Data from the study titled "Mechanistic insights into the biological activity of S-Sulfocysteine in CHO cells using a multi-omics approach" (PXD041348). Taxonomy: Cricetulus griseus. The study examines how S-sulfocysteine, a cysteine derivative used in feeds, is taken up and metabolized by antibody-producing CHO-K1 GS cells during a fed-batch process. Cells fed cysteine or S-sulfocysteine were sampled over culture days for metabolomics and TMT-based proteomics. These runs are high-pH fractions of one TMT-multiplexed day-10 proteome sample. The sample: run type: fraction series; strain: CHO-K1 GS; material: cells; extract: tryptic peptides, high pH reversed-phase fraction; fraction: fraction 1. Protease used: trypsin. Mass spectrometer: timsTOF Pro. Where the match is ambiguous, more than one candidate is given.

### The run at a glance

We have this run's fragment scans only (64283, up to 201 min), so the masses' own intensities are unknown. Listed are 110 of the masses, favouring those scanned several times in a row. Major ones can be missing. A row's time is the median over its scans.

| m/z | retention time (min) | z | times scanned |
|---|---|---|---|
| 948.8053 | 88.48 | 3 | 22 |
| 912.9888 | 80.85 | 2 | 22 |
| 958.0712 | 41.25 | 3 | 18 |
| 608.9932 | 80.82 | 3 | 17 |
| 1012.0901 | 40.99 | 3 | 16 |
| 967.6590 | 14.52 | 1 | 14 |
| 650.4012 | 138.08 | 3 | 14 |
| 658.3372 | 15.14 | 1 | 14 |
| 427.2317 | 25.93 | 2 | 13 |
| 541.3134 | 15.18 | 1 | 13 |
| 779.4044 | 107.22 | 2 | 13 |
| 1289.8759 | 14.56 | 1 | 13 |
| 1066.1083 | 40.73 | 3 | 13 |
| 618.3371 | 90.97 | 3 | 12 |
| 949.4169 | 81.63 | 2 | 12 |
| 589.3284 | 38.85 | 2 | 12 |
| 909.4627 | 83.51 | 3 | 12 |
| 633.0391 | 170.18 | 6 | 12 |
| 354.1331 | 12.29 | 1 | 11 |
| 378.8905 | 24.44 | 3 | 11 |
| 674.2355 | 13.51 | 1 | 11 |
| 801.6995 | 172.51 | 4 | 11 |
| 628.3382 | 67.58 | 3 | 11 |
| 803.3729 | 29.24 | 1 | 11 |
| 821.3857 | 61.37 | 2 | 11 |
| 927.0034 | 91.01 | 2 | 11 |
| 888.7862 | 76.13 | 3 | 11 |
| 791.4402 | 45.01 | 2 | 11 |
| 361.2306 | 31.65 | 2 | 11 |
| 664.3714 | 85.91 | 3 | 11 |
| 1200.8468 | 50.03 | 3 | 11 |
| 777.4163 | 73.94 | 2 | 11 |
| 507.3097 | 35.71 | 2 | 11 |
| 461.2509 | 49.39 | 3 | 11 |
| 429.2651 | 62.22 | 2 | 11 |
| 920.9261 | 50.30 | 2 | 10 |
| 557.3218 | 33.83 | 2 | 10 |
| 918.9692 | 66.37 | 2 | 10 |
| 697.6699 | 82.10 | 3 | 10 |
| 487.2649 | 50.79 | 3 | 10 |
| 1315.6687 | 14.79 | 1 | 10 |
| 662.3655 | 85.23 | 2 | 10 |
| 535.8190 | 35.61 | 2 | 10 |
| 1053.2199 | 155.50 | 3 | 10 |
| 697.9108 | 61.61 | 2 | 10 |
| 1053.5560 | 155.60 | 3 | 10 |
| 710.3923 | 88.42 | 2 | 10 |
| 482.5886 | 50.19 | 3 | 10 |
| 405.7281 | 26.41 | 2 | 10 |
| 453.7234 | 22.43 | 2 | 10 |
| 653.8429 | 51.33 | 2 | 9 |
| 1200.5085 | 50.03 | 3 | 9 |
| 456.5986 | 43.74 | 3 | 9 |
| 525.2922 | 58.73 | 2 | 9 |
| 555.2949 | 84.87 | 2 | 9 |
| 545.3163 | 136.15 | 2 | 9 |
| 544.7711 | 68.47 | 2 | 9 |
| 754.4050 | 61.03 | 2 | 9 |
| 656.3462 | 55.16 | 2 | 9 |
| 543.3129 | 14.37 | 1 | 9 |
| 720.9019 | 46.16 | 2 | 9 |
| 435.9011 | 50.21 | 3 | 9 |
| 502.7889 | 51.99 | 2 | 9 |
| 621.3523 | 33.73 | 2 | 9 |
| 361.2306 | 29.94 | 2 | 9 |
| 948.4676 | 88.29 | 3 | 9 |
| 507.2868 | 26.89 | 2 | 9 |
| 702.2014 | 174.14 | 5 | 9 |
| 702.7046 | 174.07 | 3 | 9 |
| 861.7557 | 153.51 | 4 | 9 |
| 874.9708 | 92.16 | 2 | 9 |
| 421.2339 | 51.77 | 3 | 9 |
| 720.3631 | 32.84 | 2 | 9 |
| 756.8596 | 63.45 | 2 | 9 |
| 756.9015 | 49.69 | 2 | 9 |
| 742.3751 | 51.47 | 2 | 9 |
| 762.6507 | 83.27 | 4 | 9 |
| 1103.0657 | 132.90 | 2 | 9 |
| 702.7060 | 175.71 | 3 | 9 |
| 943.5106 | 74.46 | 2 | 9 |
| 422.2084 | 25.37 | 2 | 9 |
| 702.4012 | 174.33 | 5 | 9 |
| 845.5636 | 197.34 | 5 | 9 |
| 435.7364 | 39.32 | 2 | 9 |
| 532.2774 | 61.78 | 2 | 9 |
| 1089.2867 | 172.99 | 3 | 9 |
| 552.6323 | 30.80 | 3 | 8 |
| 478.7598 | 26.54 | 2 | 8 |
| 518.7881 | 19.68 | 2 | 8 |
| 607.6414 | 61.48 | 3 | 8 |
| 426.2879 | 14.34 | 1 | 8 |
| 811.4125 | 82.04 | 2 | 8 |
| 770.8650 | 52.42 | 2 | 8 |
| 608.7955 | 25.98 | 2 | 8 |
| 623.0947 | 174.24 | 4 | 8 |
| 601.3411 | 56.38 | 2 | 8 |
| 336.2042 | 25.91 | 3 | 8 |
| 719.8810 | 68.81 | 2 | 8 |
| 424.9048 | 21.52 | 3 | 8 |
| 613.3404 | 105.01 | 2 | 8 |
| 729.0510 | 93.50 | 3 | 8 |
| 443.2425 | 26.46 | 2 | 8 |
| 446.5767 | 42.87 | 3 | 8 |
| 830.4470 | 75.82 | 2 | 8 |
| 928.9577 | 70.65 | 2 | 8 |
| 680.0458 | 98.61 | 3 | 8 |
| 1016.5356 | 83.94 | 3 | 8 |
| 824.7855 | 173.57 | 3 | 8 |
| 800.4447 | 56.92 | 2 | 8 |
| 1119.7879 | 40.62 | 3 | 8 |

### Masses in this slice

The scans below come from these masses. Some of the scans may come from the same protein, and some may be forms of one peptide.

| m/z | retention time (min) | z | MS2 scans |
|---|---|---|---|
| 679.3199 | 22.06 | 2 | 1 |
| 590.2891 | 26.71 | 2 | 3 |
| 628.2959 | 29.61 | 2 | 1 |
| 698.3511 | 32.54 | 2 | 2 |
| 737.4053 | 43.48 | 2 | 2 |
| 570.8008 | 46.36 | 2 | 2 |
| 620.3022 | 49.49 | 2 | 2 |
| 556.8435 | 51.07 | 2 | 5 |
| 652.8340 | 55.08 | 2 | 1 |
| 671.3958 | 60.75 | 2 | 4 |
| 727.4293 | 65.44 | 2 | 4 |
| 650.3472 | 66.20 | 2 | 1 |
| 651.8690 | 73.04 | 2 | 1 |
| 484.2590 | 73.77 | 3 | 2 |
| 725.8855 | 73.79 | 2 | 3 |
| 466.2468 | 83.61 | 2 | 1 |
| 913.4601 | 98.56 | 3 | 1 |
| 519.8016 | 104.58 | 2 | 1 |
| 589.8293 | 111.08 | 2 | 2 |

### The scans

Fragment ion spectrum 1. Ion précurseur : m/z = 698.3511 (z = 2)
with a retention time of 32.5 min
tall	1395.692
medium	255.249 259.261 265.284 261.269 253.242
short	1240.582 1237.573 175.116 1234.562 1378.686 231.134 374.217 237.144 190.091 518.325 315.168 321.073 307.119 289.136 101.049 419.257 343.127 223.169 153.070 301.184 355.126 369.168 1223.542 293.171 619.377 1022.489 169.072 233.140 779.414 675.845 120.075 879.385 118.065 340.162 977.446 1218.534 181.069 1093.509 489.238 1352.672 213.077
Proposed sequence: [TMTpro]-NVTC[Carbamidomethyl]QDAQR (90%)
Ions assigned: y1 (175.116) | y3 (374.217) | y4 (489.238) | y8 (977.446) | b1 (419.257) | b2 (518.325) | b3 (619.377) | b4 (779.414) | b6 (1022.489) | b7 (1093.509) | prec (1395.692)

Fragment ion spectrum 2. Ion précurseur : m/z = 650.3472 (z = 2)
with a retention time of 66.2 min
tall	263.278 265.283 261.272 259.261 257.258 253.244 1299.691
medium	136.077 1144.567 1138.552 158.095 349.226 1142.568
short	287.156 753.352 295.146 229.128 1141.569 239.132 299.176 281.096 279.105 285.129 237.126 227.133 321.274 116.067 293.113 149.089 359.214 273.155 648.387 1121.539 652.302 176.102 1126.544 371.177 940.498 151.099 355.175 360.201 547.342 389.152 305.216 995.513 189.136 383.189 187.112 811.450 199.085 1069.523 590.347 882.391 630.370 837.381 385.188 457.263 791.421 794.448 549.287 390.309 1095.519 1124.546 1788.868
Proposed sequence: [TMTpro]-LETYENAR (90%)
Ions assigned: y3 (360.201) | y5 (652.302) | y6 (753.352) | y7 (882.391) | b2 (547.342) | b3 (648.387) | b4 (811.450) | b5 (940.498) | y1-NH3 (158.095) | y2-NH3 (229.128) | b3-H2O (630.370) | a1 (390.309) | prec (1299.691) | Y immonium (136.077) | cleaved tag (305.216)

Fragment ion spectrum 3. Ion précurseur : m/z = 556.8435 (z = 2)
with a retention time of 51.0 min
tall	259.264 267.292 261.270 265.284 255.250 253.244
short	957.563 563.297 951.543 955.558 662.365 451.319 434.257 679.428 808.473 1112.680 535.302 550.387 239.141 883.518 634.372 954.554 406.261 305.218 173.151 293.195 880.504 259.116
Proposed sequence: unknown

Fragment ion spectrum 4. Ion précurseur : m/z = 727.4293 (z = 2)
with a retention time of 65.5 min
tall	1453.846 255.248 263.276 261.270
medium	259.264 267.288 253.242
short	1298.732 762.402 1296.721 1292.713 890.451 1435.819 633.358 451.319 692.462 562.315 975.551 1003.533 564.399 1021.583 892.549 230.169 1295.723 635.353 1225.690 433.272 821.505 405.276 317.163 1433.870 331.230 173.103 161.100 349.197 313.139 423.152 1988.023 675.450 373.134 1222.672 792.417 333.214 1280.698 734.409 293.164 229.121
Proposed sequence: [TMTpro]-QEAEQLK[TMTpro] (90%)
Ions assigned: y1 (451.319) | y2 (564.399) | y3 (692.462) | y4 (821.505) | y5 (892.549) | y6 (1021.583) | b1 (433.272) | b2 (562.315) | b3 (633.358) | b4 (762.402) | b5 (890.451) | b6 (1003.533) | a1 (405.276) | prec (1453.846)

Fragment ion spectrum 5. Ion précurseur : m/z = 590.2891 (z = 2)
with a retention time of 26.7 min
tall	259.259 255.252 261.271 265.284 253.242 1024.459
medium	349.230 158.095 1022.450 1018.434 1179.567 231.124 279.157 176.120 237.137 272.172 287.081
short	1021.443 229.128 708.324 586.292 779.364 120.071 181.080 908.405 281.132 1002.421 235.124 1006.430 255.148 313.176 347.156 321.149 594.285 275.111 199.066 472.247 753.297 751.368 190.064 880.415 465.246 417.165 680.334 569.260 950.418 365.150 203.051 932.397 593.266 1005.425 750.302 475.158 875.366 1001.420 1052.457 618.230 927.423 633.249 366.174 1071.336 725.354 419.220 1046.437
Proposed sequence: [TMTpro]-C[Carbamidomethyl]ENAEPR (90%)
Ions assigned: y2 (272.172) | y4 (472.247) | y5 (586.292) | b1 (465.246) | b2 (594.285) | b3 (708.324) | b4 (779.364) | b5 (908.405) | y1-NH3 (158.095) | y2-NH3 (255.148) | y5-NH3 (569.260) | a3 (680.334) | a4 (751.368) | a5 (880.415) | prec (1179.567)

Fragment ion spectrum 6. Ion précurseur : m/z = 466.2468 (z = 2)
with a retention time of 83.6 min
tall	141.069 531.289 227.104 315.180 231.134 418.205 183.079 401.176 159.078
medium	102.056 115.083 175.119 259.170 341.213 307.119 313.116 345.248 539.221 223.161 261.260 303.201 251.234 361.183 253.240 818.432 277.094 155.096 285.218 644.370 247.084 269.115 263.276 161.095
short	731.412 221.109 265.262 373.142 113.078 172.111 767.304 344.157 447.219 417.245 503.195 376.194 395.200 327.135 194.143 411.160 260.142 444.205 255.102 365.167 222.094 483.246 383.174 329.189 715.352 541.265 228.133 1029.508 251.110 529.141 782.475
Proposed sequence: [Acetyl]-ASSLLGGER (95%)
Ions assigned: y1 (175.119) | y3 (361.183) | y4 (418.205) | y5 (531.289) | y6 (644.370) | y7 (731.412) | y8 (818.432) | y3-NH3 (344.157) | y4-NH3 (401.176) | b2-H2O (183.079) | int LGG (228.133) | E immonium (102.056)

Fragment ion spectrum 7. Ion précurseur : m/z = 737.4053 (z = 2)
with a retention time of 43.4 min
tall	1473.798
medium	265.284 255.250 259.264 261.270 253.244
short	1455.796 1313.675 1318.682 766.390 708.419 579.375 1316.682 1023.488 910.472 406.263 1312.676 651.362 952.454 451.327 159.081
Proposed sequence: [TMTpro]-TSASDEGAK[TMTpro] (90%)
Ions assigned: y3 (579.375) | y4 (708.419) | y6 (910.472) | b1 (406.263) | b4 (651.362) | b5 (766.390) | b7 (952.454) | b8 (1023.488) | prec (1473.798)

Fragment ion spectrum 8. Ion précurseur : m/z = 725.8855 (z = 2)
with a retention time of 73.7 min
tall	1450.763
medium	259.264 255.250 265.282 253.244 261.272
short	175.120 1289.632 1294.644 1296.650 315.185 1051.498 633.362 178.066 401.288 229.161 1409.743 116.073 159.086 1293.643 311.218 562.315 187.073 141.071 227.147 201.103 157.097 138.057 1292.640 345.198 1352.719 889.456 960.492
Proposed sequence: [TMTpro]-GEAAC[Carbamidomethyl]QELLR (90%)
Ions assigned: y1 (175.120) | y3 (401.288) | y7 (889.456) | y8 (960.492) | b3 (562.315) | b4 (633.362) | prec (1450.763)

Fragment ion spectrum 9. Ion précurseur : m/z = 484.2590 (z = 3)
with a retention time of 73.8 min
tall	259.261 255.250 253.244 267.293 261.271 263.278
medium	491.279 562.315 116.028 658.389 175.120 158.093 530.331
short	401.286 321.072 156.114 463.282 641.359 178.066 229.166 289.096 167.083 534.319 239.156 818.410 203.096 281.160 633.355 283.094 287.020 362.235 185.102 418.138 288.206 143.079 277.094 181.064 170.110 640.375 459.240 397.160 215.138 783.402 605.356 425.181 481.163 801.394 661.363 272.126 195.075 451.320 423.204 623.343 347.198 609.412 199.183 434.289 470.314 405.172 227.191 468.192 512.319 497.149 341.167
The same neutral mass as scan 8, at another charge and at about the same time. Shared peaks include scan 8's b3, b4, y1 and y3.
Proposed sequence: [TMTpro]-GEAAC[Carbamidomethyl]QELLR (99%)
Ions assigned: y1 (175.120) | y2 (288.206) | y3 (401.286) | y4 (530.331) | y5 (658.389) | y6 (818.410) | b1 (362.235) | b2 (491.279) | b3 (562.315) | b4 (633.355) | y1-NH3 (158.093) | y4-H2O (512.319) | y5-H2O (640.375) | y5-NH3 (641.359) | y6-NH3 (801.394) | a2 (463.282) | a3 (534.319) | a4 (605.356) | int EAA (272.126) | int C[Carbamidomethyl]QE (418.138)

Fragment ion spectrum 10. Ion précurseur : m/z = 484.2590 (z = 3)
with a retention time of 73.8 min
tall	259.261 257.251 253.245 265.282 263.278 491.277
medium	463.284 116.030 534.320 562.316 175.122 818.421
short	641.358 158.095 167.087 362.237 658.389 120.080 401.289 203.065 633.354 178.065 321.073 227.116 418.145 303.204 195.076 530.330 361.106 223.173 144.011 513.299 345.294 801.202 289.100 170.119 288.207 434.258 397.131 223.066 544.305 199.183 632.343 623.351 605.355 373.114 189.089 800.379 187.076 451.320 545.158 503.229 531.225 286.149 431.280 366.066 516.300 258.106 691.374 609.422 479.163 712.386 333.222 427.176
The same precursor as scan 9 and at about the same time. Recurring here: that scan's b3, b4, y1, y2, y3, y4, y5 and y6.
Proposed sequence: [TMTpro]-GEAAC[Carbamidomethyl]QELLR (99%)
Ions assigned: y1 (175.122) | y2 (288.207) | y3 (401.289) | y4 (530.330) | y5 (658.389) | y6 (818.421) | b1 (362.237) | b2 (491.277) | b3 (562.316) | b4 (633.354) | y1-NH3 (158.095) | y4-NH3 (513.299) | y5-NH3 (641.358) | b3-H2O (544.305) | a2 (463.284) | a3 (534.320) | a4 (605.355) | int C[Carbamidomethyl]QEL (531.225)

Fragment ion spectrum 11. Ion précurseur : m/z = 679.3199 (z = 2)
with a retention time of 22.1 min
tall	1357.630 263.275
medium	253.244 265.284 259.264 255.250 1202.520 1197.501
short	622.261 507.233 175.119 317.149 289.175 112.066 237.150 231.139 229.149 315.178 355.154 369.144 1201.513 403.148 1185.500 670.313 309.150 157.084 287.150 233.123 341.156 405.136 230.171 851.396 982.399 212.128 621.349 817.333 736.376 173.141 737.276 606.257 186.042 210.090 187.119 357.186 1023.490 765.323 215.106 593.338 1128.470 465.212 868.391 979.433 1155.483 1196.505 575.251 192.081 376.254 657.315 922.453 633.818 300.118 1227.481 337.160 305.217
Proposed sequence: [TMTpro]-ATGSDDATC[Carbamidomethyl]R (85%)
Ions assigned: y1 (175.119) | y4 (507.233) | y5 (622.261) | y6 (737.276) | y6^2 (369.144) | y9 (982.399) | b1 (376.254) | b4 (621.349) | b5 (736.376) | b6 (851.396) | b7 (922.453) | b8 (1023.490) | prec-H2O^2 (670.313) | prec (1357.630)

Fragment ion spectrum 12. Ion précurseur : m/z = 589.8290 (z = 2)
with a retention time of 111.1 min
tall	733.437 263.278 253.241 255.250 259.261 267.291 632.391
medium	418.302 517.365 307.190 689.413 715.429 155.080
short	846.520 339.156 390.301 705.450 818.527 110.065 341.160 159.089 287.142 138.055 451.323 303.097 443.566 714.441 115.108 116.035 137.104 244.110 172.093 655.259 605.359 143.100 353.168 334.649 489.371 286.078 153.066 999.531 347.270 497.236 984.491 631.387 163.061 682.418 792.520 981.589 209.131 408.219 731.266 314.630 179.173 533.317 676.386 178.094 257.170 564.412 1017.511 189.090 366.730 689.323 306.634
Proposed sequence: [TMTpro]-LVDTLQAD (90%)
Ions assigned: b1 (418.302) | b2 (517.365) | b3 (632.391) | b4 (733.437) | b5 (846.520) | y1-H2O (116.035) | b4-H2O (715.429) | a1 (390.301) | a2 (489.371) | a5 (818.527)

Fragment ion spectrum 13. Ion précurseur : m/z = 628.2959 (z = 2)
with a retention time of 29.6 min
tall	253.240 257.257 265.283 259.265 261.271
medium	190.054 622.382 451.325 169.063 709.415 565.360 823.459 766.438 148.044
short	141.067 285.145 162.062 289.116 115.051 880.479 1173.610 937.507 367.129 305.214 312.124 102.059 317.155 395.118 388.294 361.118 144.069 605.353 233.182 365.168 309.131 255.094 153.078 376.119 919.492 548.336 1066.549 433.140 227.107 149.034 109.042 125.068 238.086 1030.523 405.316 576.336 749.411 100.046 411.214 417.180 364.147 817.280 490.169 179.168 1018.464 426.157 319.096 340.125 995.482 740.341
Proposed sequence: [Acetyl]-M[Oxidation]EGGGGSGNK[TMTpro] (99%)
Ions assigned: y1 (451.325) | y2 (565.360) | y3 (622.382) | y4 (709.415) | y5 (766.438) | y6 (823.459) | y7 (880.479) | y8 (937.507) | y9 (1066.549) | b1 (190.054) | b2 (319.096) | b3 (376.119) | b4 (433.140) | b5 (490.169) | y2-NH3 (548.336) | y3-NH3 (605.353) | y5-NH3 (749.411) | y8-H2O (919.492) | cleaved tag (305.214)

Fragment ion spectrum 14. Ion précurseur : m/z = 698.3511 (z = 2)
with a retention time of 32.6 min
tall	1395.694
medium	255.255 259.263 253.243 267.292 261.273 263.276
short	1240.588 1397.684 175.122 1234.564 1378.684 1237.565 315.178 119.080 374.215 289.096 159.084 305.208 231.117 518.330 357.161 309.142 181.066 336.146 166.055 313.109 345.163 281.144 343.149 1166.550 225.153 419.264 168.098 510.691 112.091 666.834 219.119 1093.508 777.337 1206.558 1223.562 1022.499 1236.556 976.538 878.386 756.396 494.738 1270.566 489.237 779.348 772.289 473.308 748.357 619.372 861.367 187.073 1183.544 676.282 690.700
Same precursor as scan 1 and at about the same time. Shared peaks include that scan's b1, b2, b3, b6, b7, y1, y3 and y4.
Proposed sequence: [TMTpro]-NVTC[Carbamidomethyl]QDAQR (90%)
Ions assigned: y1 (175.122) | y3 (374.215) | y4 (489.237) | y6 (777.337) | y7 (878.386) | b1 (419.264) | b2 (518.330) | b3 (619.372) | b6 (1022.499) | b7 (1093.508) | y7-NH3 (861.367)

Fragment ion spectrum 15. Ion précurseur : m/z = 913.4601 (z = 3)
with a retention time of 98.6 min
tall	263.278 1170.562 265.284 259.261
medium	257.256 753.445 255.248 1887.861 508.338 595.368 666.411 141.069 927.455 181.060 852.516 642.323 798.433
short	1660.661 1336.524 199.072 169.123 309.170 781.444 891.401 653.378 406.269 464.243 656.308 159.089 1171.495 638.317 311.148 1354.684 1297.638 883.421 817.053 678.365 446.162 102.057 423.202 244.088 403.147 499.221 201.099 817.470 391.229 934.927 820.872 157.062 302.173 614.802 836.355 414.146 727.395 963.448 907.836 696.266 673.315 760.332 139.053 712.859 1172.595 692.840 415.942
Proposed sequence: [TMTpro]-TYASAEQDLASEDNSVSASGK[TMTpro] (99%)
Ions assigned: y2 (508.338) | y3 (595.368) | y4 (666.411) | y5 (753.445) | y6 (852.516) | y10 (1297.638) | y11^2 (692.840) | b1 (406.269) | b4 (727.395) | b5 (798.433) | b8 (1170.562) | b10 (1354.684) | int ASED (403.147)

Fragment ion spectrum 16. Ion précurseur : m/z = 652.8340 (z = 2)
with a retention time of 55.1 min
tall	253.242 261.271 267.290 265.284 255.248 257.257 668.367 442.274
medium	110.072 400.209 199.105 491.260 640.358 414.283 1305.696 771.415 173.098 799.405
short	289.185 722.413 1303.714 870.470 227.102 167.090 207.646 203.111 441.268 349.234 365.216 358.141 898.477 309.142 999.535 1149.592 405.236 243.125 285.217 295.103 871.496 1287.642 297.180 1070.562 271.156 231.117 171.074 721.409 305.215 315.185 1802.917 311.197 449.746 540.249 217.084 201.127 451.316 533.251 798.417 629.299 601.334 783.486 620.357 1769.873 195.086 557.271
Proposed sequence: [TMTpro]-HPEMVTAES (40%)
Ions assigned: b1 (442.274) | b3 (668.367) | b4 (799.405) | b4^2 (400.209) | b5 (898.477) | b5^2 (449.746) | b6 (999.535) | b7 (1070.562) | y2-H2O (217.084) | b6-H2O^2 (491.260) | a1 (414.283) | a4 (771.415) | int PEM (358.141) | int PEMVTA (629.299) | H immonium (110.072) | cleaved tag (305.215)

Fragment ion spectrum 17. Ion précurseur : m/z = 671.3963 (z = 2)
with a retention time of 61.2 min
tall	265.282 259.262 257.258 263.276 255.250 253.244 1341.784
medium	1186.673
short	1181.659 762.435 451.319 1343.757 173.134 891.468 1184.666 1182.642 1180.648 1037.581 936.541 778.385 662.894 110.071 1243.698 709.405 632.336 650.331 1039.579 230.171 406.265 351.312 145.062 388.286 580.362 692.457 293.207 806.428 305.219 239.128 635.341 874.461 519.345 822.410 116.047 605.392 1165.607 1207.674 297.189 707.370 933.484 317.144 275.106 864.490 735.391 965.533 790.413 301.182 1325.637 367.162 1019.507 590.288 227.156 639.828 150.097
Proposed sequence: none found

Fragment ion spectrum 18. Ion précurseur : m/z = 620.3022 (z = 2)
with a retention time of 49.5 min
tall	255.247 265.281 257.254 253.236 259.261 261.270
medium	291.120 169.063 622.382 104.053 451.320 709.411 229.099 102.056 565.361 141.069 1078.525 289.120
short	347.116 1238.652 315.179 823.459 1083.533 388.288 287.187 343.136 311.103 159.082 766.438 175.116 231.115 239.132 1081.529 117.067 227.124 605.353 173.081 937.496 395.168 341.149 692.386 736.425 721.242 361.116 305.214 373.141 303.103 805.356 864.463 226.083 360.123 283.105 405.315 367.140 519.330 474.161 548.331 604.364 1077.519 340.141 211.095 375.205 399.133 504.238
Relative to scan 13, the neutral mass is about 15.99 Da lighter. The peaks in common include scan 13's y1, y2, y3, y4, y5, y6 and y8. Moved by the same mass: scan 13's b2 to 303.103, b3 to 360.123.
Proposed sequence: [Acetyl]-MEGGGGSGNK[TMTpro] (99%)
Ions assigned: y1 (451.320) | y2 (565.361) | y3 (622.382) | y4 (709.411) | y5 (766.438) | y6 (823.459) | y8 (937.496) | b2 (303.103) | b3 (360.123) | b5 (474.161) | y2-NH3 (548.331) | y3-NH3 (605.353) | y4-NH3 (692.386) | y5-NH3^2 (375.205) | b4-H2O (399.133) | E immonium (102.056) | M immonium (104.053) | cleaved tag (305.214)

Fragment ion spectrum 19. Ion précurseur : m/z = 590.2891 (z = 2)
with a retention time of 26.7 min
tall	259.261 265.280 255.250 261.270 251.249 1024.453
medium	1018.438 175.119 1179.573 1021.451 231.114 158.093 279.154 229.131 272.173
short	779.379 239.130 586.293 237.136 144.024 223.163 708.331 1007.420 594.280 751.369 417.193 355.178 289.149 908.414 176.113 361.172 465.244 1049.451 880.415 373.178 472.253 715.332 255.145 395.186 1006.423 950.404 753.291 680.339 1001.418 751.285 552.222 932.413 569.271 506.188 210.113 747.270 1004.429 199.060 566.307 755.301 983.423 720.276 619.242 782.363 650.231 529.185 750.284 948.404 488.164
Same precursor as scan 5 and at about the same time. Shared peaks include that scan's b1, b2, b3, b4, b5, y2, y4 and y5.
Proposed sequence: [TMTpro]-C[Carbamidomethyl]ENAEPR (99%)
Ions assigned: y1 (175.119) | y2 (272.173) | y4 (472.253) | y5 (586.293) | y6 (715.332) | b1 (465.244) | b2 (594.280) | b3 (708.331) | b4 (779.379) | b5 (908.414) | y1-NH3 (158.093) | y2-NH3 (255.145) | y5-NH3 (569.271) | a3 (680.339) | a4 (751.369) | a5 (880.415) | prec (1179.573)

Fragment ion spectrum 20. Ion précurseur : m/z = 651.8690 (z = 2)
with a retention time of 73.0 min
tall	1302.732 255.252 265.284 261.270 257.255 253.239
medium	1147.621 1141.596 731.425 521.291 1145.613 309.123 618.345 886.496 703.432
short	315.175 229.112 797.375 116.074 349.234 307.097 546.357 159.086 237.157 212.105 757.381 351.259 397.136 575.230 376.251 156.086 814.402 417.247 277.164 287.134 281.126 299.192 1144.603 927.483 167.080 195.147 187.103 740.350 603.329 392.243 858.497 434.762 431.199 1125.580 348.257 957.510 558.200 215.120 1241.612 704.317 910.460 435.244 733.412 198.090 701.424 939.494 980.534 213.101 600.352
Proposed sequence: [TMTpro]-ALGPGGELER (90%)
Ions assigned: y3 (417.247) | y7 (757.381) | y8 (814.402) | y9 (927.483) | b1 (376.251) | b3 (546.357) | b7 (886.496) | y2-NH3 (287.134) | y7-NH3 (740.350) | y8-NH3 (797.375) | y9-NH3 (910.460) | a1 (348.257) | a7 (858.497) | prec (1302.732)

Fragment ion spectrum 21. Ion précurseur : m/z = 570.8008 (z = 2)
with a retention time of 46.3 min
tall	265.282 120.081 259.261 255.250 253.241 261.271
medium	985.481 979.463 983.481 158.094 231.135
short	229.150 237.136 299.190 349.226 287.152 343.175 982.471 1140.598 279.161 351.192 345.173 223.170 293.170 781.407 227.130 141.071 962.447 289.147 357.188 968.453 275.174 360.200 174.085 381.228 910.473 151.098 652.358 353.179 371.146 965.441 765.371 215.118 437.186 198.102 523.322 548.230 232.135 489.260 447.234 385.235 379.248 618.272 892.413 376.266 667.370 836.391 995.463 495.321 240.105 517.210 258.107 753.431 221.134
Proposed sequence: unknown

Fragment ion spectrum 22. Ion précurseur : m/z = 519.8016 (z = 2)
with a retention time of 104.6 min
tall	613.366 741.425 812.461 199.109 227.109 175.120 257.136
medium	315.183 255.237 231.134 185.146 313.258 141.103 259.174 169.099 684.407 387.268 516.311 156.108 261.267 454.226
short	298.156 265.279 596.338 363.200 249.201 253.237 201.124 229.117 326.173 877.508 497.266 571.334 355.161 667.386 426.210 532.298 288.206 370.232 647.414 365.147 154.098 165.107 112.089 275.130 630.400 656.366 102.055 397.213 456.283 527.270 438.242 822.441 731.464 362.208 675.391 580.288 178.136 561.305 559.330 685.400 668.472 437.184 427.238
Proposed sequence: [Acetyl]-ALAGAPEVIR (99%)
Ions assigned: y1 (175.120) | y2 (288.206) | y3 (387.268) | y4 (516.311) | y5 (613.366) | y6 (684.407) | y7 (741.425) | y8 (812.461) | y5-NH3 (596.338) | y6-NH3 (667.386) | y7-H2O^2 (362.208) | int PEV (326.173) | int GAPE (355.161) | E immonium (102.055)

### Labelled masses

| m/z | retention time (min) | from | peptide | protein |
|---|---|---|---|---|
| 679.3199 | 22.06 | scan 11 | [TMTpro]-ATGSDDATC[Carbamidomethyl]R | GNB1 |
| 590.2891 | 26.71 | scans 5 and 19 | [TMTpro]-C[Carbamidomethyl]ENAEPR | Pre-mRNA-processing factor 6 (A0A8C2MW44) |
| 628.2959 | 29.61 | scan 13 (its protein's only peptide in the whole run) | [Acetyl]-M[Oxidation]EGGGGSGNK[TMTpro] | Mitochondrial import inner membrane translocase subunit TIM23 (A0A8C2QNX5) (rests on one peptide) |
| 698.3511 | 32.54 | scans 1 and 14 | [TMTpro]-NVTC[Carbamidomethyl]QDAQR | Tmem199 |
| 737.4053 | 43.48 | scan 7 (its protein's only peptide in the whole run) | [TMTpro]-TSASDEGAK[TMTpro] | Neu1 (rests on one peptide) |
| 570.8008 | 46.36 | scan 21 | unlabelled | - |
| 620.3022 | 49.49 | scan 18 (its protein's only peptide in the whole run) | [Acetyl]-MEGGGGSGNK[TMTpro] | Mitochondrial import inner membrane translocase subunit TIM23 (A0A8C2QNX5) (rests on one peptide) |
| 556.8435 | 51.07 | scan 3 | unlabelled | - |
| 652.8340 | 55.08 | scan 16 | [TMTpro]-HPEMVTAES (only a guess) | Sestd1, if the peptide is right |
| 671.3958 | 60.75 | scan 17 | unlabelled | - |
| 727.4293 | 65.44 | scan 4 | [TMTpro]-QEAEQLK[TMTpro] | GNB1 |
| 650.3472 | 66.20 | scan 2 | [TMTpro]-LETYENAR | Pre-mRNA-processing factor 6 (A0A8C2MW44) |
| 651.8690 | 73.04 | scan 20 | [TMTpro]-ALGPGGELER | Tmem199 |
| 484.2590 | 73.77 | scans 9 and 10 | [TMTpro]-GEAAC[Carbamidomethyl]QELLR | Heat shock factor protein 4 (G3HZK7) |
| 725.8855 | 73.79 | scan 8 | [TMTpro]-GEAAC[Carbamidomethyl]QELLR | Heat shock factor protein 4 (G3HZK7) |
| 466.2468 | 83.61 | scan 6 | [Acetyl]-ASSLLGGER | Tmem199 |
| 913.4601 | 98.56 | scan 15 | [TMTpro]-TYASAEQDLASEDNSVSASGK[TMTpro] | Abcc1 |
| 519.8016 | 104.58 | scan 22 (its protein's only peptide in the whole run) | [Acetyl]-ALAGAPEVIR | Pex10 (rests on one peptide) |
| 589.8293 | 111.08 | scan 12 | [TMTpro]-LVDTLQAD | Heat shock factor protein 4 (G3HZK7) |

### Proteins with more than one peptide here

- Scans 1, 6, 14 and 20: 3 peptides of Transmembrane protein 199 (Tmem199, A0A3L7GMI0). These scans cover residues 2-10, 14-23 and 121-129 of its 208 residues.
- Scans 2, 5 and 19: 2 peptides of Pre-mRNA-processing factor 6 (LOC100767706, A0A8C2MW44). These scans cover residues 443-450 and 901-907 of its 941 residues.
- Scans 4 and 11: 2 peptides of Guanine nucleotide-binding protein G(I)/G(S)/G(T) subunit beta-1 (GNB1, Q6TMK6). These scans cover residues 9-15 and 242-251 of its 340 residues.
- Scans 8, 9, 10 and 12: 2 peptides of Heat shock factor protein 4 (I79_016513, G3HZK7). These scans cover residues 478-485 and 528-537 of its 915 residues.